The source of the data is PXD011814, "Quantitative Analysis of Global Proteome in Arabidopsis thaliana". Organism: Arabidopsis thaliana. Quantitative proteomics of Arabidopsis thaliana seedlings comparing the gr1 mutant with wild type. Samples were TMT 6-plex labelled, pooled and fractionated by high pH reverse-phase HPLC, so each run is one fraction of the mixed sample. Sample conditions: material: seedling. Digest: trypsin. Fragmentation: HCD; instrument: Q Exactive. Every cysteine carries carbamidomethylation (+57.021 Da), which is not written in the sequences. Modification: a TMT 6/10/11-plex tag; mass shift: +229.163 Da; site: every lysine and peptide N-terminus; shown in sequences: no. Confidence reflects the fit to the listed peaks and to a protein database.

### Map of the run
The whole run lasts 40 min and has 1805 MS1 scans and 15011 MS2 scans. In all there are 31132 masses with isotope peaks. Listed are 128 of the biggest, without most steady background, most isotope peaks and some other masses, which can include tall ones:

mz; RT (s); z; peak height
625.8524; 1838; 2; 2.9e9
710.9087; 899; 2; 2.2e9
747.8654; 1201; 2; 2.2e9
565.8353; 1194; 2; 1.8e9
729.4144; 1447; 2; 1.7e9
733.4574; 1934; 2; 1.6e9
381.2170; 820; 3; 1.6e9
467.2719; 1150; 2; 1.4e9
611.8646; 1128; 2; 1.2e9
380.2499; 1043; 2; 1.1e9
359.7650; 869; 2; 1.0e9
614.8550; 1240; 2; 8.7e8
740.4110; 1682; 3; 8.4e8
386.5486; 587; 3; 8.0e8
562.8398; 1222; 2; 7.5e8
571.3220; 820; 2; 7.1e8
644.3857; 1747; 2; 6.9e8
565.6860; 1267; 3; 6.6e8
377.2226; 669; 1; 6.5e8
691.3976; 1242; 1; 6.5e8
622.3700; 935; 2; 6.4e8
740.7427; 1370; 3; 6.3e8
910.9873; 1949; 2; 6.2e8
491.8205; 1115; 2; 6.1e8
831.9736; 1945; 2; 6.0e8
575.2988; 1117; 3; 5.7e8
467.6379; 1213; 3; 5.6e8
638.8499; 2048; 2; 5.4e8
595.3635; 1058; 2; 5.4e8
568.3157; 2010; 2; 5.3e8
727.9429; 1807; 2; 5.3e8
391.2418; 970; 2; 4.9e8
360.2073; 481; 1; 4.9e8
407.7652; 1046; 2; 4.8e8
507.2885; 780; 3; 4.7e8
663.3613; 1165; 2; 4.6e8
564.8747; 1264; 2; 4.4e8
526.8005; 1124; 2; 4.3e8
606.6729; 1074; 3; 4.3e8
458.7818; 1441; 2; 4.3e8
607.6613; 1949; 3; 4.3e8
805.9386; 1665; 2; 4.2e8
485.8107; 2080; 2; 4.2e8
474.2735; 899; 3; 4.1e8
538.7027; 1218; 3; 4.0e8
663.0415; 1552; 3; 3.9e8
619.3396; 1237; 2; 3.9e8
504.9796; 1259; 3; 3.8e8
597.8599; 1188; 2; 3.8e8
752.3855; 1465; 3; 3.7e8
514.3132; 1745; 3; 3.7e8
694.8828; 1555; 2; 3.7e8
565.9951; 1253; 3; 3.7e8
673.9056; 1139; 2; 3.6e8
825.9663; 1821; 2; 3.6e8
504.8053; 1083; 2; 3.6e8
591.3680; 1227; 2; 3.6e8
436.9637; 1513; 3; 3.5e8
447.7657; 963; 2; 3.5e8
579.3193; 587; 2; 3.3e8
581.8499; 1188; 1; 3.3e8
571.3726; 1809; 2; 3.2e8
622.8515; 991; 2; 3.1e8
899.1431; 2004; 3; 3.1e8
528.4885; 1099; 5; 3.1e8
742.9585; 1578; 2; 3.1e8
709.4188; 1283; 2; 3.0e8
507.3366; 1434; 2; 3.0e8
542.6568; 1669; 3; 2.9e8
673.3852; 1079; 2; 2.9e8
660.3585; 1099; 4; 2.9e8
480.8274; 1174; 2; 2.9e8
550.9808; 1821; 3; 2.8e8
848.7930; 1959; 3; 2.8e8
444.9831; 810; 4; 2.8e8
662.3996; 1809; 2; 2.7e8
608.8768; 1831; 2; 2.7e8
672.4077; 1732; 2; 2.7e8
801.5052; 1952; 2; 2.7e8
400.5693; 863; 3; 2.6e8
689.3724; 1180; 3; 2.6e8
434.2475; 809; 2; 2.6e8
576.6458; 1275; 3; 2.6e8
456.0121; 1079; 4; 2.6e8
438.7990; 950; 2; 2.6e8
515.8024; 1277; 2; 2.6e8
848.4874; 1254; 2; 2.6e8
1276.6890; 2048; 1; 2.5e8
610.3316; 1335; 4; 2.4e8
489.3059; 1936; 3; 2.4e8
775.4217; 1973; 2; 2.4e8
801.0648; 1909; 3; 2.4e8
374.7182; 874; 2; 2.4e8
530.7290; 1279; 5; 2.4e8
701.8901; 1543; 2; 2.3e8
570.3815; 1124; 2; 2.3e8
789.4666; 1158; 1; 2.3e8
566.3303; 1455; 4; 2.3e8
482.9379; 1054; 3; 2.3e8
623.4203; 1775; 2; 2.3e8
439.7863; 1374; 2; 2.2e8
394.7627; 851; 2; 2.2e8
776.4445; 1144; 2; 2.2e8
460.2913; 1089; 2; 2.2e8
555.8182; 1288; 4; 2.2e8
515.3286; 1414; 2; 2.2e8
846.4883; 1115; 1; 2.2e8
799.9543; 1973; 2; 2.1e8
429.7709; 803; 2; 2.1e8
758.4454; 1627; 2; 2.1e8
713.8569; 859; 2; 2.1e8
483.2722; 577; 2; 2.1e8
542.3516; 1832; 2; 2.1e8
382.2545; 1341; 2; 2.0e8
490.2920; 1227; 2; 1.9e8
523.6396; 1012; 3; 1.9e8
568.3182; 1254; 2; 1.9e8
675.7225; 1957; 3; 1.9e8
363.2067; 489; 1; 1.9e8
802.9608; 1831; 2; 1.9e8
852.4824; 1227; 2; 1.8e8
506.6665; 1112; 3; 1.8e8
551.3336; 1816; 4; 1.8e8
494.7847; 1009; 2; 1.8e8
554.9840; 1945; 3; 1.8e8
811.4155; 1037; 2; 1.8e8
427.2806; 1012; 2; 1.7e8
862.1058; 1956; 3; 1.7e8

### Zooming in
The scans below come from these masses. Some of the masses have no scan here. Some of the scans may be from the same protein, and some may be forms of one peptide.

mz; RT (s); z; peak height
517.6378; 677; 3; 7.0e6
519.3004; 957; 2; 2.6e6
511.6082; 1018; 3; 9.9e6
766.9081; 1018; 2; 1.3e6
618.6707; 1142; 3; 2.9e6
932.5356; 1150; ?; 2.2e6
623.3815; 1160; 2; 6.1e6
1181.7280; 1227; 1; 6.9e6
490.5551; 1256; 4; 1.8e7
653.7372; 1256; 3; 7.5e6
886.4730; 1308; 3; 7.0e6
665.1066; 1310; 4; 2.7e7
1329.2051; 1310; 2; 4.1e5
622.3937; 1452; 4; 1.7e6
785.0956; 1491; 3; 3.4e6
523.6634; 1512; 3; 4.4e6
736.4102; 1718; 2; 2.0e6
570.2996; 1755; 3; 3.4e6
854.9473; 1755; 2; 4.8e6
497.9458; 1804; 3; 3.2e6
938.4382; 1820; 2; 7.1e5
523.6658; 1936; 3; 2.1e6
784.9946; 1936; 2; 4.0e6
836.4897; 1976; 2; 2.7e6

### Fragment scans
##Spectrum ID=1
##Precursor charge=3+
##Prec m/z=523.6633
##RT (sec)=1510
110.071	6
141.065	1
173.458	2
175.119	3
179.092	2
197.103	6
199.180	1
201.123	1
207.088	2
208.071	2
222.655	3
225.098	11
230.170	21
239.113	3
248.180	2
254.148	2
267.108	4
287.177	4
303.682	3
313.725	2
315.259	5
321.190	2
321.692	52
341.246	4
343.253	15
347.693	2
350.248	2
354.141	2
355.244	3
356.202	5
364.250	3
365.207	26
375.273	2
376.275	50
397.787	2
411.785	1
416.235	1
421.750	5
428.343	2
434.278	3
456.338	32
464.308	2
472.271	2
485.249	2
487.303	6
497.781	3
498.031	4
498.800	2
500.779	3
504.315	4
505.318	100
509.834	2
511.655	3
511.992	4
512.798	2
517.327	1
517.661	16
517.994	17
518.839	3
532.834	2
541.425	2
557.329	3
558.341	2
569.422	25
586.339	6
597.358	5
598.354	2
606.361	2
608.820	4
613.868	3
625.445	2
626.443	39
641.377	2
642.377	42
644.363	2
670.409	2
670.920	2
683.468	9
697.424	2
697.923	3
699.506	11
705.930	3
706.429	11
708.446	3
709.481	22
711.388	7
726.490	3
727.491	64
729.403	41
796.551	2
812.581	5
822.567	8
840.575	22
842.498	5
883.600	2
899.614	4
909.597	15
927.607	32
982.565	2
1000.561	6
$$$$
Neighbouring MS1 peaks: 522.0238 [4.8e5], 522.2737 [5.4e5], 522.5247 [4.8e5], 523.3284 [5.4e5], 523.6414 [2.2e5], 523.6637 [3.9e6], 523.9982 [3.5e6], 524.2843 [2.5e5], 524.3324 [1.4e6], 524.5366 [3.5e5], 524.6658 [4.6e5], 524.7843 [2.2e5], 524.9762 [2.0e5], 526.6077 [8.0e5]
Candidate: LLIGTLSHEK, probability 99%
Annotation: 110.071 (imm. H), 197.103 (SH-CO internal), 201.123 (LS internal), 207.088 (SH-H2O internal), 225.098 (SH internal), 230.170 (tag ion), 239.113 (HE-CO internal), 267.108 (HE internal), 315.259 (a1), 321.692 (y3^2), 343.253 (b1), 354.141 (SHE internal), 356.202 (y4-H2O^2), 365.207 (y4^2), 376.275 (y1), 421.750 (y5^2), 428.343 (a2), 456.338 (b2), 472.271 (y6^2), 487.303 (y2-H2O), 500.779 (y7^2), 505.318 (y2), 517.661 (p-H2O^3), 517.994 (p-H2O^3+i), 532.834 (b8^2), 541.425 (a3), 557.329 (y8^2), 569.422 (b3), 597.358 (b9^2), 613.868 (y9^2), 626.443 (b4), 642.377 (y3), 709.481 (b5-H2O), 727.491 (b5), 729.403 (y4), 812.581 (a6), 822.567 (b6-H2O), 840.575 (b6), 842.498 (y5), 899.614 (a7), 909.597 (b7-H2O), 927.607 (b7), 1000.561 (y7)

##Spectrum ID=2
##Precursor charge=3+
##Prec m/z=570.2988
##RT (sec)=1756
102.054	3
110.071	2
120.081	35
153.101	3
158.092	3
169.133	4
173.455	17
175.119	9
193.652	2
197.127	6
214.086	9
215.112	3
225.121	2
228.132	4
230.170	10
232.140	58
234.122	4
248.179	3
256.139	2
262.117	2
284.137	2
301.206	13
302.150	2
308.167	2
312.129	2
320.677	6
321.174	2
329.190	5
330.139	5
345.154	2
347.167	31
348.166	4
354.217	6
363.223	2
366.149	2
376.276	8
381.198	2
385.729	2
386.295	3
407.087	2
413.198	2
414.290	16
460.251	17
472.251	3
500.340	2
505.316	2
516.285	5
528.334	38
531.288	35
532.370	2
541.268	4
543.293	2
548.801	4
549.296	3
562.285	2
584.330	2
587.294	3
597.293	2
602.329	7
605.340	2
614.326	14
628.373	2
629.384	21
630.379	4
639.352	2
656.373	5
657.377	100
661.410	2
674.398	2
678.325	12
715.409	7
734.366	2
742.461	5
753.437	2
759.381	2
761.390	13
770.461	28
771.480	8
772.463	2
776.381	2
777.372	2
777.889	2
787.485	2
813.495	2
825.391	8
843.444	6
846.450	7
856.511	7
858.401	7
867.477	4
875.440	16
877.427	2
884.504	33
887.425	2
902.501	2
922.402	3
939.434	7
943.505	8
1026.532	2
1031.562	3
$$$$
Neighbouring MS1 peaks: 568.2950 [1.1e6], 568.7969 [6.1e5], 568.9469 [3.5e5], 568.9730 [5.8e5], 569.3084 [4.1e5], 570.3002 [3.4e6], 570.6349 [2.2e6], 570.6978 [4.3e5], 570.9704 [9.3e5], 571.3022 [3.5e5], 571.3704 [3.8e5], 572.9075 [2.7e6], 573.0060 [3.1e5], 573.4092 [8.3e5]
Candidate: ALNELNFM[+15.9949]ALN[+0.9840]GR, probability 99%
Annotation: 102.054 (imm. E), 120.081 (imm. F), 158.092 (y1-NH3), 175.119 (y1), 215.112 (y2-NH3), 228.132 (LN internal), 230.170 (tag ion), 232.140 (y2), 234.122 (NF-CO internal), 262.117 (NF internal), 301.206 (b1), 330.139 (y3-NH3), 347.167 (y3), 366.149 (FM[+15.9949]A internal), 381.198 (y7-CH4SO^2), 386.295 (a2), 413.198 (y7^2), 414.290 (b2), 460.251 (y4), 500.340 (a3), 528.334 (b3), 531.288 (y5), 614.326 (y6-CH4SO), 629.384 (a4), 657.377 (b4), 678.325 (y6), 742.461 (a5), 753.437 (b5-NH3), 761.390 (y7-CH4SO), 770.461 (b5), 825.391 (y7), 856.511 (a6), 867.477 (b6-NH3), 875.440 (y8-CH4SO), 884.504 (b6), 922.402 (y8-NH3), 939.434 (y8), 1031.562 (b7)

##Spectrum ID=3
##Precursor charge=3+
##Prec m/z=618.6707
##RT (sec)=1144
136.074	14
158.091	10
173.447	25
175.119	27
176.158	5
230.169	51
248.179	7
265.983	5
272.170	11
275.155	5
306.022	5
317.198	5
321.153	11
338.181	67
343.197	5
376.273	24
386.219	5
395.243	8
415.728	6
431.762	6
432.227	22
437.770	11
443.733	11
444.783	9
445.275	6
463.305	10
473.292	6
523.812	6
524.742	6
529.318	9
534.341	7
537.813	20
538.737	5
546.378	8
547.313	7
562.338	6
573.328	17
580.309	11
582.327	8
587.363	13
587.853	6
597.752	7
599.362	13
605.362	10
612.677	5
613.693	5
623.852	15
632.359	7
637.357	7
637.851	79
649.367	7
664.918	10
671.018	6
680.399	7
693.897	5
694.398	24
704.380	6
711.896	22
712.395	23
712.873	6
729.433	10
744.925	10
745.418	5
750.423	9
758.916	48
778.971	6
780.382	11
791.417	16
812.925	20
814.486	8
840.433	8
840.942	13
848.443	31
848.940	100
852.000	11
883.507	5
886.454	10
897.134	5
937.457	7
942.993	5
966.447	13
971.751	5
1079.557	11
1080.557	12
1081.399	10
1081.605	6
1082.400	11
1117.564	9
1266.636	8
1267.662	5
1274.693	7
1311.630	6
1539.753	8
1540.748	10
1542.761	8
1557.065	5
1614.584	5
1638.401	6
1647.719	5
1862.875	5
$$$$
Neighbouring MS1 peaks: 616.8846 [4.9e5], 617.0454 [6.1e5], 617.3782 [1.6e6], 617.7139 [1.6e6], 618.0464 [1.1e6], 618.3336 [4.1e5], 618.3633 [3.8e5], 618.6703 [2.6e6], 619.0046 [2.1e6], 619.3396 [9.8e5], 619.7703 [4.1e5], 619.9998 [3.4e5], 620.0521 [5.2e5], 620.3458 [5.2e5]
Candidate: SDKVGEAEIEYR, probability 99%
Annotation: 136.074 (imm. Y), 158.091 (y1-NH3), 175.119 (y1), 230.169 (tag ion), 317.198 (b1), 321.153 (y2-NH3), 338.181 (y2), 395.243 (b3^2), 432.227 (b2), 444.783 (b4^2), 473.292 (b5^2), 524.742 (y9-NH3^2), 537.813 (b6^2), 573.328 (b7^2), 580.309 (y4), 612.677 (p-H2O^3), 637.851 (b8^2), 694.398 (b9^2), 711.896 (y10^2), 712.395 (y10^2+i), 758.916 (b10^2), 780.382 (y6), 840.433 (b11^2), 840.942 (b11^2+i), 966.447 (y8), 1274.693 (b8)

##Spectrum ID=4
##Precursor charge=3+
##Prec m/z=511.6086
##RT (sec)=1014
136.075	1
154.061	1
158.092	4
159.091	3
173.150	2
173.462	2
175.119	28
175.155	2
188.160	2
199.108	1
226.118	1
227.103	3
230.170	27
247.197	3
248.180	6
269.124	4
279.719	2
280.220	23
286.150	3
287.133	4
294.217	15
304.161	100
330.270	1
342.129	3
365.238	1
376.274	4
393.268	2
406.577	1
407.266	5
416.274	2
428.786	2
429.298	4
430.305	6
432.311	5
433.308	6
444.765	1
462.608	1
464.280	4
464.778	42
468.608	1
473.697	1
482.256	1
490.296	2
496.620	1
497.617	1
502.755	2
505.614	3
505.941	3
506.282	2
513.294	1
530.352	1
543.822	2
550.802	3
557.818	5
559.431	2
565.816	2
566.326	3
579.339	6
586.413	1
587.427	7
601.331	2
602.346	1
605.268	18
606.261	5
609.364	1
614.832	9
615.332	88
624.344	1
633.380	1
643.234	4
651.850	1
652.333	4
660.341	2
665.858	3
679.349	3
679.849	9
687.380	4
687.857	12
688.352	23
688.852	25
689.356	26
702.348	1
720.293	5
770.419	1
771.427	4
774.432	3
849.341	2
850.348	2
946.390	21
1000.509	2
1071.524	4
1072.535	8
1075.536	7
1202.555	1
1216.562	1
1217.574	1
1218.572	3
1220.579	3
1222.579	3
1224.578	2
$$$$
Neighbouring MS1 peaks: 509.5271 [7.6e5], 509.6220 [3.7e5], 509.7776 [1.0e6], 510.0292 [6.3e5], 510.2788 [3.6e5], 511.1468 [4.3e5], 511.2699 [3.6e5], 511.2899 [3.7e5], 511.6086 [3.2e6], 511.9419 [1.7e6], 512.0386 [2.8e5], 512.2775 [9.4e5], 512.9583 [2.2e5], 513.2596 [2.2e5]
Candidate: KPEDWDER, probability 99%
Annotation: 158.092 (y1-NH3), 159.091 (imm. W), 175.119 (y1), 199.108 (PE-CO internal), 227.103 (PE internal), 230.170 (tag ion), 286.150 (y2-H2O), 287.133 (y2-NH3), 294.217 (b1^2), 304.161 (y2), 342.129 (PED internal), 407.266 (b3^2), 464.778 (b4^2), 473.697 (y7^2), 557.818 (b5^2), 559.431 (a1), 587.427 (b1), 605.268 (y4), 615.332 (b6^2), 643.234 (PEDWD internal), 679.849 (b7^2), 720.293 (y5), 849.341 (y6), 850.348 (y6+i), 946.390 (y7)

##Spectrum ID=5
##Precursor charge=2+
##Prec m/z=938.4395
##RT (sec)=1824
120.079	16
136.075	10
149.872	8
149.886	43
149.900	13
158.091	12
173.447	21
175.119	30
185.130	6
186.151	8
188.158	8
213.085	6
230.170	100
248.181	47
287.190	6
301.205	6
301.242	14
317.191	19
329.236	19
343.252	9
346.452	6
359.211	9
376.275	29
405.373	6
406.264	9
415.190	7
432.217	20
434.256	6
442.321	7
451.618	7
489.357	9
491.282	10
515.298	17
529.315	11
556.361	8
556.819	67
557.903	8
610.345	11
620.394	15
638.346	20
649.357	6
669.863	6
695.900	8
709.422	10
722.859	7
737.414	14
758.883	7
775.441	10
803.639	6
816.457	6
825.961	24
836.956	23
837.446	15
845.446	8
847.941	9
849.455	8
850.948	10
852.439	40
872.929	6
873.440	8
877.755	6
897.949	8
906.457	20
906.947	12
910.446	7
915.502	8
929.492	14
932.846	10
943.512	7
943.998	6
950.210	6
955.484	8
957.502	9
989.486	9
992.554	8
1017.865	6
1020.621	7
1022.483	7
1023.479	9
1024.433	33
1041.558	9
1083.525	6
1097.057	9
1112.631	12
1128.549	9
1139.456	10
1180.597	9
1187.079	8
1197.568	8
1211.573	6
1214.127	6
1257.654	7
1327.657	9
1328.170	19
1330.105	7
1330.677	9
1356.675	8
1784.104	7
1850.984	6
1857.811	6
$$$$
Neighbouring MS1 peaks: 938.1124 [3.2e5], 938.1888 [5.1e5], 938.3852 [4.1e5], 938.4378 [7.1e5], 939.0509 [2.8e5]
Candidate: GFGFVN[+0.9840]FENSDDAAR, probability 99%
Annotation: 120.079 (imm. F), 158.091 (y1-NH3), 175.119 (y1), 230.170 (tag ion), 287.190 (b1), 317.191 (y3), 406.264 (a2), 415.190 (y4-NH3), 432.217 (y4), 434.256 (b2), 491.282 (b3), 638.346 (b4), 709.422 (a5), 737.414 (b5), 852.439 (b6), 1024.433 (y9), 1128.549 (b8), 1139.456 (y10)

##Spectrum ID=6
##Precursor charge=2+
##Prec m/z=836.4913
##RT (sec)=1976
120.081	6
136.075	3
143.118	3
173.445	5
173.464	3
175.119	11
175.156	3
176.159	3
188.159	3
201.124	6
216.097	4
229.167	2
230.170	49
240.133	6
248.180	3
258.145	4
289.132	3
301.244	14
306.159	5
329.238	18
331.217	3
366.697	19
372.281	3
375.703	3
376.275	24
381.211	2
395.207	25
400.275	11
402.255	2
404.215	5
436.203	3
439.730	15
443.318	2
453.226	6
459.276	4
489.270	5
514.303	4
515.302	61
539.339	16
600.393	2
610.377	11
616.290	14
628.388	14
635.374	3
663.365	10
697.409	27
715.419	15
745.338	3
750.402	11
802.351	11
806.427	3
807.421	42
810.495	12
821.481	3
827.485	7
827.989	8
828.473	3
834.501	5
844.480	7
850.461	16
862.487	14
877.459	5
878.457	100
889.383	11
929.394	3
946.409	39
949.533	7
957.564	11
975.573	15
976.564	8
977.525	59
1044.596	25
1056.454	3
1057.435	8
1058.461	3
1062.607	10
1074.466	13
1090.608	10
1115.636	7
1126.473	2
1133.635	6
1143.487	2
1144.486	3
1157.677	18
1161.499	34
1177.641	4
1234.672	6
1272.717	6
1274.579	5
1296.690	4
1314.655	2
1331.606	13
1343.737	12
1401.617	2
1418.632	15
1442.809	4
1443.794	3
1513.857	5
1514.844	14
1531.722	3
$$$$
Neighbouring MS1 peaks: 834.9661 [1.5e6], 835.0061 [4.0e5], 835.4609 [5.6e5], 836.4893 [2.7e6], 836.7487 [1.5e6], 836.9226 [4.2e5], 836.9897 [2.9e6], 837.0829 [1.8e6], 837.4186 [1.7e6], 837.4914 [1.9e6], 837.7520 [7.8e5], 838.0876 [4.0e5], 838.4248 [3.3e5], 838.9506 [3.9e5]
Candidate: VADLSFLSAYK, probability 75% or VADISFLSAYK, probability 25%
These differ only by I and L, which have the same mass.
Annotation (first sequence): 120.081 (imm. F), 136.075 (imm. Y), 230.170 (tag ion), 301.244 (a1), 329.238 (b1), 372.281 (a2), 376.275 (y1), 400.275 (b2), 515.302 (b3), 539.339 (y2), 600.393 (a4), 610.377 (y3), 628.388 (b4), 663.365 (y10-H2O^2), 697.409 (y4), 715.419 (b5), 810.495 (y5), 827.485 (p-H2O^2), 827.989 (p-NH3^2), 844.480 (b6-H2O), 862.487 (b6), 957.564 (y6), 975.573 (b7), 1044.596 (y7), 1062.607 (b8), 1115.636 (b9-H2O), 1133.635 (b9), 1157.677 (y8), 1272.717 (y9), 1296.690 (b10), 1343.737 (y10)

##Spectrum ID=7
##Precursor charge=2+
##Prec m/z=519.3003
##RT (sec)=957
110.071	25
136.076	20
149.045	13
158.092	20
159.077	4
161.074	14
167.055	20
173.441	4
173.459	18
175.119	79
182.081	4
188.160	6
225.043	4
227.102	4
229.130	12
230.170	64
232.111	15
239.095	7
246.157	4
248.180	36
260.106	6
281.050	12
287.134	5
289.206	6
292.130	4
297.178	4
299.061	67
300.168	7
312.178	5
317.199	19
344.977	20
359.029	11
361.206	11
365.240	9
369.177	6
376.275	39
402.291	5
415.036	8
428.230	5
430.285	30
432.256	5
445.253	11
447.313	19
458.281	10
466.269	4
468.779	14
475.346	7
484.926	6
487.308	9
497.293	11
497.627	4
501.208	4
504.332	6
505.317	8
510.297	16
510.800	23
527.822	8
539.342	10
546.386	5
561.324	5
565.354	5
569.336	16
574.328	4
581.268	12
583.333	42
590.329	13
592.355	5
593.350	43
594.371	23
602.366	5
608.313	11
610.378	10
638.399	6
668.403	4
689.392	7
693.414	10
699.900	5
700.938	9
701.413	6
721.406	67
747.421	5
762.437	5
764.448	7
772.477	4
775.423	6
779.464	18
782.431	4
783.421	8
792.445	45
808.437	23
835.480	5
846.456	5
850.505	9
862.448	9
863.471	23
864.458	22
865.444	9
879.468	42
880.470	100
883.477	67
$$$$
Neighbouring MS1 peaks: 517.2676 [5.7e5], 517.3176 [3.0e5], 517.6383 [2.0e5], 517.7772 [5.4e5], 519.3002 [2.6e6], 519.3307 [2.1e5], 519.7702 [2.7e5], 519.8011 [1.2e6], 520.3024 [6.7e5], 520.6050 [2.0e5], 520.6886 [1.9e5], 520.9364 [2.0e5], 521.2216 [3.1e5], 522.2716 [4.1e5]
Candidate: SLYQAAR, probability 98%
Annotation: 136.076 (imm. Y), 158.092 (y1-NH3), 175.119 (y1), 229.130 (y2-NH3), 230.170 (tag ion), 246.157 (y2), 289.206 (a1), 300.168 (y3-NH3), 317.199 (b1), 361.206 (y6^2), 402.291 (a2), 428.230 (y4-NH3), 430.285 (b2), 445.253 (y4), 510.297 (p-H2O^2), 565.354 (a3), 593.350 (b3), 608.313 (y5), 693.414 (a4), 721.406 (b4), 764.448 (a5), 775.423 (b5-NH3), 792.445 (b5), 846.456 (b6-NH3), 863.471 (b6)

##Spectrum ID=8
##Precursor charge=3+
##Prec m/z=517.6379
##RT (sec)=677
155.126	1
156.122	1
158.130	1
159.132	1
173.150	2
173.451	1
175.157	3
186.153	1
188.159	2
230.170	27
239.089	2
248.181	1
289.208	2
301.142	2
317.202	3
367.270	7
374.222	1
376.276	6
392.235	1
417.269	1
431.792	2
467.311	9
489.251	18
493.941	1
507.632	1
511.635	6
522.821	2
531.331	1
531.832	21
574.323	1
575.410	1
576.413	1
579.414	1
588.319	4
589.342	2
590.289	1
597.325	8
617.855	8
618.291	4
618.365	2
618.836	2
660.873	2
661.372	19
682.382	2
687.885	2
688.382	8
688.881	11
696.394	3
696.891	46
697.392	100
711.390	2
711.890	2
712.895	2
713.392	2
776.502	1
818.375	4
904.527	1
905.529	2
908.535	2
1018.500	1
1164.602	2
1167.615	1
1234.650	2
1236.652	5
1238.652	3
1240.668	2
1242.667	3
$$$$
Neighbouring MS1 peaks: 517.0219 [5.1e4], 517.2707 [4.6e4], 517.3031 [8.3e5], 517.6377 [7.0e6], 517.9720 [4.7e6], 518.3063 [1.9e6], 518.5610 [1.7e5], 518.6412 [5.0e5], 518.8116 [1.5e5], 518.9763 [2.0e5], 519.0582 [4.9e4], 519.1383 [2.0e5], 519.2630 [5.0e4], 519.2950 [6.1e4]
Candidate: SGDEAEKK, probability 99%
Annotation: 230.170 (tag ion), 289.208 (a1), 317.202 (b1), 367.270 (y2^2), 374.222 (b2), 376.276 (y1), 431.792 (y3^2), 467.311 (y4^2), 489.251 (b3), 511.635 (p-H2O^3), 522.821 (y5-H2O^2), 531.832 (y5^2), 588.319 (b7^2), 589.342 (y6^2), 617.855 (y7^2), 618.291 (b4), 818.375 (b6)

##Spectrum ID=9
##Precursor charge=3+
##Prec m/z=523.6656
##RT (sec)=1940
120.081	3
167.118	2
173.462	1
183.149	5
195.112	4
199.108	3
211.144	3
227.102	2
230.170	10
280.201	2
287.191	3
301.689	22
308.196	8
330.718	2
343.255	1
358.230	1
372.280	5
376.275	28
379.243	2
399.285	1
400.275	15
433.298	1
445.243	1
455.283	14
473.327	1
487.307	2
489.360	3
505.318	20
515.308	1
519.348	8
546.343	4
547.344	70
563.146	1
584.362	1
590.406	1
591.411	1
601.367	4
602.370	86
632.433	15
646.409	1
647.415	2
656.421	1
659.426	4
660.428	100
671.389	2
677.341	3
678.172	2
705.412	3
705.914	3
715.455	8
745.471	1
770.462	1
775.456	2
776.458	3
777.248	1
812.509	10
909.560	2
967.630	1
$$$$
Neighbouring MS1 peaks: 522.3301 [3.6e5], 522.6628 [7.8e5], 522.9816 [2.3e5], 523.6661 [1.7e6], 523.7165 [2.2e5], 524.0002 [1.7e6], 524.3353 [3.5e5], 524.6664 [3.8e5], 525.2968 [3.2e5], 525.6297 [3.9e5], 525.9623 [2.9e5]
Candidate: GIFIPPLPEK, probability 99%
Annotation: 120.081 (imm. F), 167.118 (PP-CO internal), 183.149 (IP-CO internal), 195.112 (PP internal), 199.108 (PE-CO internal), 211.144 (IP internal), 227.102 (PE internal), 230.170 (tag ion), 287.191 (b1), 301.689 (y3^2), 308.196 (IPP internal), 358.230 (y4^2), 372.280 (a2), 376.275 (y1), 400.275 (b2), 455.283 (y6^2), 487.307 (y2-H2O), 505.318 (y2), 519.348 (a3), 547.344 (b3), 584.362 (y3-H2O), 602.370 (y3), 632.433 (a4), 660.428 (b4), 715.455 (y4), 812.509 (y5), 909.560 (y6)

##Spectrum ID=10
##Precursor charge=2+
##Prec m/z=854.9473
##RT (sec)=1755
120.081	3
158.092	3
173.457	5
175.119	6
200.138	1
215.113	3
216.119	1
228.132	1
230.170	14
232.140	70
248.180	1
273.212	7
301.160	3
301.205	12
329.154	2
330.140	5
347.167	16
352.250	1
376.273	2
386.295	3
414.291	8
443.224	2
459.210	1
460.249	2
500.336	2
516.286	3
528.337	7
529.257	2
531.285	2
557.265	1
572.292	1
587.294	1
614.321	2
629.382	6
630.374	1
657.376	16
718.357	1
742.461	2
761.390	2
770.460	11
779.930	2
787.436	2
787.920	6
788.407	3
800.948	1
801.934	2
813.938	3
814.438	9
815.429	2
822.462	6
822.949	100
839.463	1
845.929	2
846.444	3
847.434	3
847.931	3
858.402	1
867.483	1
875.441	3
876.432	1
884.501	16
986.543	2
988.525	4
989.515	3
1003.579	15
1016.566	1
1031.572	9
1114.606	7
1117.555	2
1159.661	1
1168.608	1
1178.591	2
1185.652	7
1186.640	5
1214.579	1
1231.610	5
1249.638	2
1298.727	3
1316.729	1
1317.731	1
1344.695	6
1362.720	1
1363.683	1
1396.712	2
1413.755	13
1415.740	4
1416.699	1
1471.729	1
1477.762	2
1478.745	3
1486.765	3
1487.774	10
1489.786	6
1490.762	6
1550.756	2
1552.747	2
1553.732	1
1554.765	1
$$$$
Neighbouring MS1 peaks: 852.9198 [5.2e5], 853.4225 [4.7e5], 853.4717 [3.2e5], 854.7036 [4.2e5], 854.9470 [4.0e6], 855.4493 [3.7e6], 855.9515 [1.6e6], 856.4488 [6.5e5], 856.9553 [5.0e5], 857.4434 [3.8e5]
Same neutral mass as scan 2, at another charge and at about the same time. Recurring here: scan 2's b5, b6, b7, y1, y2, y3, y4 and y5.
Candidate: ALNELNFM[+15.9949]ALN[+0.9840]GR, probability 99%
Annotation: 120.081 (imm. F), 158.092 (y1-NH3), 175.119 (y1), 200.138 (LN-CO internal), 215.113 (y2-NH3), 228.132 (LN internal), 230.170 (tag ion), 232.140 (y2), 273.212 (a1), 301.205 (b1), 329.154 (y3-H2O), 330.140 (y3-NH3), 347.167 (y3), 386.295 (a2), 414.291 (b2), 443.224 (y4-NH3), 460.249 (y4), 500.336 (a3), 528.337 (b3), 531.285 (y5), 614.321 (y6-CH4SO), 629.382 (a4), 657.376 (b4), 742.461 (a5), 761.390 (y7-CH4SO), 770.460 (b5), 822.949 (p-CH4SO^2), 845.929 (p-H2O^2), 846.444 (p-NH3^2), 867.483 (b6-NH3), 875.441 (y8-CH4SO), 884.501 (b6), 988.525 (y9-CH4SO), 1003.579 (a7), 1031.572 (b7), 1114.606 (b8-CH4SO), 1117.555 (y10-CH4SO), 1178.591 (b8), 1185.652 (b9-CH4SO), 1231.610 (y11-CH4SO), 1249.638 (b9), 1298.727 (b10-CH4SO), 1344.695 (b10-H2O), 1362.720 (b10), 1413.755 (b11-CH4SO), 1477.762 (b11)

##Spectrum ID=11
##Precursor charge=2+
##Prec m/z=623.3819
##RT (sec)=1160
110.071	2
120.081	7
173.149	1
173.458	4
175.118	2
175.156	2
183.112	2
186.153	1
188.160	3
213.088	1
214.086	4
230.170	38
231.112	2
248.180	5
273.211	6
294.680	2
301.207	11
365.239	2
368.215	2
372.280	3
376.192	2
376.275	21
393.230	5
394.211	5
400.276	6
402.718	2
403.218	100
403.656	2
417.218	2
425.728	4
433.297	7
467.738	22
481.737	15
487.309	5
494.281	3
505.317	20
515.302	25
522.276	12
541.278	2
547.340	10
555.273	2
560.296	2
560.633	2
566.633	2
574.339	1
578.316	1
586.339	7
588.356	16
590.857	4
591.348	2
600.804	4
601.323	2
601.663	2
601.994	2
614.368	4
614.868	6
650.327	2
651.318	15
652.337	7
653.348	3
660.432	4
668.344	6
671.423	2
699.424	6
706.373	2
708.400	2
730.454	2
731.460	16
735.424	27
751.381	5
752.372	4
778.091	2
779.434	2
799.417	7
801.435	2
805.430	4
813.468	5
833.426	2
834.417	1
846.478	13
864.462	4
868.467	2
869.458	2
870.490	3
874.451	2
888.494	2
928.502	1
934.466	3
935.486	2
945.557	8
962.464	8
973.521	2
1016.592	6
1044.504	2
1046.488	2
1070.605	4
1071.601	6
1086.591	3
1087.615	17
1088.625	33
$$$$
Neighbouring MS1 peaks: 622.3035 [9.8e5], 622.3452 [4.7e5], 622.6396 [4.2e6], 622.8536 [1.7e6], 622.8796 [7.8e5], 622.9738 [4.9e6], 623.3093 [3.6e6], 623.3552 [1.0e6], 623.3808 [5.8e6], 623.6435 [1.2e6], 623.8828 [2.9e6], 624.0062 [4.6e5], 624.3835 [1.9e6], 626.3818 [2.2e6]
Candidate: AVDALNGK, probability 99%
Annotation: 230.170 (tag ion), 273.211 (a1), 301.207 (b1), 372.280 (a2), 376.275 (y1), 400.276 (b2), 433.297 (y2), 487.309 (a3), 515.302 (b3), 547.340 (y3), 586.339 (b4), 614.868 (p-NH3^2), 699.424 (b5), 731.460 (y5), 813.468 (b6), 870.490 (b7), 945.557 (y7)

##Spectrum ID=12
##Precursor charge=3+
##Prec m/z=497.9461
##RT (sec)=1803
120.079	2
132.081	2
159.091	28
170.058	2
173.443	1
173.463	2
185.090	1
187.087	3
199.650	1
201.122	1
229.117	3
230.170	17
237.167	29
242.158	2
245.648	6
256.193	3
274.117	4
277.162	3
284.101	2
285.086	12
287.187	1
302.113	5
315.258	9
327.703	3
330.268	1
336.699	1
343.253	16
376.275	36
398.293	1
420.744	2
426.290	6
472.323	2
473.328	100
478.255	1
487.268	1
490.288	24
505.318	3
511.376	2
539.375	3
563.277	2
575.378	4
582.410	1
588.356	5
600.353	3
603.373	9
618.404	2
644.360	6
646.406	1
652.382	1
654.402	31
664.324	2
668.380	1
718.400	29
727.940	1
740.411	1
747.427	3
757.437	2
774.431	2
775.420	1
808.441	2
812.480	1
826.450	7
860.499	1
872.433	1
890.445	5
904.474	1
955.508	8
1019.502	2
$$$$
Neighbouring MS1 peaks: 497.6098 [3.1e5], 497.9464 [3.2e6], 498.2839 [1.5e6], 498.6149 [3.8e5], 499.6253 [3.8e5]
Candidate: IM[+15.9949]LDWDPK, probability 99%
Annotation: 159.091 (imm. W), 201.122 (LD-CO internal), 229.117 (LD internal), 230.170 (tag ion), 237.167 (y2^2), 274.117 (DW-CO internal), 302.113 (DW internal), 315.258 (a1), 343.253 (b1), 376.275 (y1), 426.290 (b2-CH4SO), 473.328 (y2), 490.288 (b2), 539.375 (b3-CH4SO), 575.378 (a3), 588.356 (y3), 603.373 (b3), 654.402 (b4-CH4SO), 718.400 (b4), 774.431 (y4), 872.433 (y5-NH3), 904.474 (b5), 955.508 (b6-CH4SO), 1019.502 (b6)

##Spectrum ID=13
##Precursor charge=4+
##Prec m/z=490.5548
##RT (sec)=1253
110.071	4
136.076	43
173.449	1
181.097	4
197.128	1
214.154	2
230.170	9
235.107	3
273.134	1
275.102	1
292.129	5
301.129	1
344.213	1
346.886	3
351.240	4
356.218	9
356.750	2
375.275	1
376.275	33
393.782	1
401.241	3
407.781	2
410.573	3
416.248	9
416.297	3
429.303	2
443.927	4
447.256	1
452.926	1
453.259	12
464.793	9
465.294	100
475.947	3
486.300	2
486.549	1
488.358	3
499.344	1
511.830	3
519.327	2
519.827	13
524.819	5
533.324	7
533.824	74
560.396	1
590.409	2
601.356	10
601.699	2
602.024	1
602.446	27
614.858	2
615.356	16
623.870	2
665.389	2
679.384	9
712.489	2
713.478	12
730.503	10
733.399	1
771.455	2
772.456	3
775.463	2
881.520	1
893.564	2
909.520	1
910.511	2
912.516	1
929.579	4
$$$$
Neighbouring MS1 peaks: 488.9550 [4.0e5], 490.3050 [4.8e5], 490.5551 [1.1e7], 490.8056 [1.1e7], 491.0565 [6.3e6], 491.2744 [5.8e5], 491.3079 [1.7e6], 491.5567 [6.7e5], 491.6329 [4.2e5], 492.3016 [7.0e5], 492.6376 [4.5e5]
Candidate: NKLDHYQILK, probability 99%
Annotation: 110.071 (imm. H), 136.076 (imm. Y), 230.170 (tag ion), 273.134 (HY-CO internal), 292.129 (YQ internal), 301.129 (HY internal), 344.213 (b1), 351.240 (b2^2), 356.218 (b5^3), 376.275 (y1), 407.781 (b3^2), 410.573 (b6^3), 453.259 (b7^3), 465.294 (b4^2), 486.300 (p-NH3^4), 486.549 (p-NH3^4+i), 524.819 (b5-H2O^2), 533.824 (b5^2), 602.446 (y3), 615.356 (b6^2), 679.384 (b7^2), 712.489 (y4-H2O), 713.478 (y4-NH3), 730.503 (y4), 893.564 (y5), 929.579 (b4)

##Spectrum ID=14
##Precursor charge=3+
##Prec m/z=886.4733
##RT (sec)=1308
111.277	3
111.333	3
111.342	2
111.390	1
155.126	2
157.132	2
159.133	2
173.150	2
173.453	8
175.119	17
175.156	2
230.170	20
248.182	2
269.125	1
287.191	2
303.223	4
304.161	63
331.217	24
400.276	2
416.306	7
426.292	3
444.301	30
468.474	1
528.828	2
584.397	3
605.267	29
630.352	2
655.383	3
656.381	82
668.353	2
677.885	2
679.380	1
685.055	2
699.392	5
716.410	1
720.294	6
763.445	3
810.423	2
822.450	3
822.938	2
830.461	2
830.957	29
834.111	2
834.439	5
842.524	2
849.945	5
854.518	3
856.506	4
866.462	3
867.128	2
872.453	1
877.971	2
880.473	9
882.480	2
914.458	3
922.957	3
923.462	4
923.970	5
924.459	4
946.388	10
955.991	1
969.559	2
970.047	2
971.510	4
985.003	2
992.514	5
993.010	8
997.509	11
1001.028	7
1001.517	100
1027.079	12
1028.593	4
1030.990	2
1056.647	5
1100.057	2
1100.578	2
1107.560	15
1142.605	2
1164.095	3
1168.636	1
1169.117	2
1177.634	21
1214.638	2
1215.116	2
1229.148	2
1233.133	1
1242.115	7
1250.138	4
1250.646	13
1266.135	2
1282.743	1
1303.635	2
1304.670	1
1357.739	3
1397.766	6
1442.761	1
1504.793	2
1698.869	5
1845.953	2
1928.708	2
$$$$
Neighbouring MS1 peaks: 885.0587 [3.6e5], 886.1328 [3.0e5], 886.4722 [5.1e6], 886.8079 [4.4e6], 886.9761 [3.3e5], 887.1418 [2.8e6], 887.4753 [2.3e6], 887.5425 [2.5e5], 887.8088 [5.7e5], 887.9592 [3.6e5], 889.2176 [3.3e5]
Compared with scan 4, the neutral mass is about 1124.59 Da heavier. The peaks in common include scan 4's y1, y2, y4, y5 and y7. Moved by the same mass, divided by the ion's charge: that scan's b1^2 to 856.506 (b9^2 here), b3^2 to 969.559 (b11^2 here), b4^2 to 1027.079 (b12^2 here), b6^2 to 1177.634 (b14^2 here).
Candidate: TIPDPEDKKPEDWDER, probability 99%
Annotation: 175.119 (y1), 230.170 (tag ion), 303.223 (a1), 304.161 (y2), 331.217 (b1), 416.306 (a2), 426.292 (b2-H2O), 444.301 (b2), 605.267 (y4), 656.381 (b4), 677.885 (b8^2), 720.294 (y5), 822.450 (y9-NH3^2), 830.957 (y9^2), 856.506 (b9^2), 880.473 (p-H2O^3), 882.480 (b6), 946.388 (y7), 969.559 (b11^2), 992.514 (y12-H2O^2), 993.010 (y12-NH3^2), 997.509 (b7), 1001.517 (y12^2), 1027.079 (b12^2), 1056.647 (PEDKK internal), 1107.560 (y14^2), 1164.095 (y15^2), 1169.117 (b14-NH3^2), 1177.634 (b14^2), 1233.133 (b15-H2O^2), 1303.635 (y8)

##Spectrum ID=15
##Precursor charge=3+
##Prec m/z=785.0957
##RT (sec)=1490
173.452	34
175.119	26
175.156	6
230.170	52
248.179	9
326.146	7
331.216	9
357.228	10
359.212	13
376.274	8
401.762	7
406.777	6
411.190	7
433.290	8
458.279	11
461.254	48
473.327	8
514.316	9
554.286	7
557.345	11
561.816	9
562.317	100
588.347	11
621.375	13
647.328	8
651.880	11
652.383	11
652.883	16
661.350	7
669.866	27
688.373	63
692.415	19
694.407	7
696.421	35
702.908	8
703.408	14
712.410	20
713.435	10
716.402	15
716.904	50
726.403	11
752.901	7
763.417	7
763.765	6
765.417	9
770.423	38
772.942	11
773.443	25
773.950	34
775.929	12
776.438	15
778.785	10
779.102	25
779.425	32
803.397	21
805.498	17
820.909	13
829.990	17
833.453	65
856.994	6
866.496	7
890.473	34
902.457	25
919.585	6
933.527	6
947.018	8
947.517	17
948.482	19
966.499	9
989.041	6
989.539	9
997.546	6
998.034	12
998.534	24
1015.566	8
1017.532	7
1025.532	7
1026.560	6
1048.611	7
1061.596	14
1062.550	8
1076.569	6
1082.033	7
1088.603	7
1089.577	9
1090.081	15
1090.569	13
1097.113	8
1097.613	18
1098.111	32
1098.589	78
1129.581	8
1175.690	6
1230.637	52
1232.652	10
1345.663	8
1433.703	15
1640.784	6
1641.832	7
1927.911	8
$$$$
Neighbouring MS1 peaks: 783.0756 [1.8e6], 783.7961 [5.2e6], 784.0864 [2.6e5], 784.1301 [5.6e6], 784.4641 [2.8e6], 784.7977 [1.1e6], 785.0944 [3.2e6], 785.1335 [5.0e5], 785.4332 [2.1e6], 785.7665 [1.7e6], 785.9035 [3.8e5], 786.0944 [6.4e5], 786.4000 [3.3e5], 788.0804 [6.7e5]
Candidate: EVVRPPTDTNIVDNLTGQR, probability 99%
Annotation: 175.119 (y1), 230.170 (tag ion), 331.216 (a1), 357.228 (b4^2), 359.212 (b1), 458.279 (b2), 461.254 (y4), 557.345 (b3), 562.317 (b8^2), 661.350 (b10-NH3^2), 669.866 (b10^2), 688.373 (y6), 696.421 (b4-NH3), 726.403 (b11^2), 775.929 (b12^2), 776.438 (b12^2+i), 779.102 (p-H2O^3), 779.425 (p-NH3^3), 803.397 (y7), 820.909 (y15^2), 833.453 (b13^2), 890.473 (b14^2), 902.457 (y8), 947.018 (b15^2), 947.517 (b15^2+i), 948.482 (y17^2), 989.041 (b16-NH3^2), 989.539 (b16-NH3^2+i), 997.546 (b16^2), 998.034 (y18^2), 998.534 (y9-NH3), 1015.566 (y9), 1017.532 (b17-NH3^2), 1090.081 (b18^2), 1129.581 (y10), 1230.637 (y11), 1345.663 (y12)

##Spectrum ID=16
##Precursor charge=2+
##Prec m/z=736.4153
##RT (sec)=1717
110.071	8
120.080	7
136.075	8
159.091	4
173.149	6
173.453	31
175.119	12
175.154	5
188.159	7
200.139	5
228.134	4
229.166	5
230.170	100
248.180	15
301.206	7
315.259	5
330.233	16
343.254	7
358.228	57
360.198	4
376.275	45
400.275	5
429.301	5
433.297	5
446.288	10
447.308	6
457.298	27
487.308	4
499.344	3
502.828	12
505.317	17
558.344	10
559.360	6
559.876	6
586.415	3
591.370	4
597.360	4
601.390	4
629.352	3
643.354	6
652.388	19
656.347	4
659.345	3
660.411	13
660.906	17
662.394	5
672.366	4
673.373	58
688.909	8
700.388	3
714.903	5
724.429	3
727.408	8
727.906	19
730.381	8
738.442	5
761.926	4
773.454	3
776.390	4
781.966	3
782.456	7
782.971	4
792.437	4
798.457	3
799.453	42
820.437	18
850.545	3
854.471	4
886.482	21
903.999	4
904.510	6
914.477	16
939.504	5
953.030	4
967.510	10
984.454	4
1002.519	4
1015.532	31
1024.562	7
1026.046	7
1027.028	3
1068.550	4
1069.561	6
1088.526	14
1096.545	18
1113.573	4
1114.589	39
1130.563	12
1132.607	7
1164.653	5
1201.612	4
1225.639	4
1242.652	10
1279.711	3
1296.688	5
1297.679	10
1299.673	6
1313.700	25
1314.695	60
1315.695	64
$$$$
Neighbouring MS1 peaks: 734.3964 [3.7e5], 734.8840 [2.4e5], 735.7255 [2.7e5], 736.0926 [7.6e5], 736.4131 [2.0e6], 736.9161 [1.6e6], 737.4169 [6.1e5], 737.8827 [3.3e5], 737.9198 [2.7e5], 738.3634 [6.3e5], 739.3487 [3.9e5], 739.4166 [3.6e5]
Candidate: QVTDFFEK, probability 99%
Annotation: 120.080 (imm. F), 230.170 (tag ion), 330.233 (a1), 358.228 (b1), 376.275 (y1), 429.301 (a2), 457.298 (b2), 487.308 (y2-H2O), 505.317 (y2), 558.344 (b3), 652.388 (y3), 656.347 (b4-NH3), 673.373 (b4), 727.408 (p-H2O^2), 727.906 (p-NH3^2), 799.453 (y4), 820.437 (b5), 914.477 (y5), 967.510 (b6), 1015.532 (y6), 1068.550 (a7), 1096.545 (b7), 1114.589 (y7)

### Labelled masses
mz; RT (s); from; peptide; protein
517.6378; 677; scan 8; SGDEAEKK; CNX1
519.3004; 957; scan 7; SLYQAAR; PNM1
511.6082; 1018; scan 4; KPEDWDER; CNX1 (or a close relative)
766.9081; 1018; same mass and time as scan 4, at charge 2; KPEDWDER; CNX1 (or a close relative)
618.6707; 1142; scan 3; SDKVGEAEIEYR; SNX1
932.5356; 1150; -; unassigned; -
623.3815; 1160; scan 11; AVDALNGK; PAB8
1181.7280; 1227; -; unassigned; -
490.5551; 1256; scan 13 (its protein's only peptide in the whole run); NKLDHYQILK; RPL23AA (or a close relative) (rests on one peptide)
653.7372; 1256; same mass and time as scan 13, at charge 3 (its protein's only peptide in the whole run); NKLDHYQILK; RPL23AA (or a close relative) (rests on one peptide)
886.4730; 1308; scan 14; TIPDPEDKKPEDWDER; CNX1 (or a close relative)
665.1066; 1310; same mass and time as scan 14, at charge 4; TIPDPEDKKPEDWDER; CNX1 (or a close relative)
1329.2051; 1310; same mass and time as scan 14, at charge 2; TIPDPEDKKPEDWDER; CNX1 (or a close relative)
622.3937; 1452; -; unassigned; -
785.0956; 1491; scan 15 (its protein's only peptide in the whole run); EVVRPPTDTNIVDNLTGQR; AFPH2 (rests on one peptide)
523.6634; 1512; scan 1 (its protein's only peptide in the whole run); LLIGTLSHEK; HDT3 (rests on one peptide)
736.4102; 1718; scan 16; QVTDFFEK; PNM1
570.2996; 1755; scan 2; ALNELNFM[+15.9949]ALN[+0.9840]GR; PAB8
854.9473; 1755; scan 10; ALNELNFM[+15.9949]ALN[+0.9840]GR; PAB8
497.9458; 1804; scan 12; IM[+15.9949]LDWDPK; RPS3C
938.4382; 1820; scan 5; GFGFVN[+0.9840]FENSDDAAR; PAB8
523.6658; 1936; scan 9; GIFIPPLPEK; SNX1
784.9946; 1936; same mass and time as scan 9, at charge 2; GIFIPPLPEK; SNX1
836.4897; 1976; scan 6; VADLSFLSAYK (I or L uncertain); CNX1 (or a close relative)

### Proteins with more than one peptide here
- Scans 2, 5, 10 and 11: 3 peptides of Polyadenylate-binding protein 8 (PAB8, Q9FXA2). These scans cover residues 102-114 and 265-287 of its 671 residues.
- Scans 3 and 9: 2 peptides of Sorting nexin 1 (SNX1, Q9FG38). These scans cover residues 84-93 and 321-332 of its 402 residues.
- Scans 4, 6, 8 and 14: 4 peptides of Calnexin homolog 1 (CNX1, P29402). These scans cover residues 222-237, 439-449 and 508-515 of its 530 residues. 3 of the peptides could also come from a close relative.
- Scans 7 and 16: 2 peptides of Small ribosomal subunit protein mL104 (rPPR9) (PNM1, Q9FME4). These scans cover residues 193-200 and 366-372 of its 521 residues.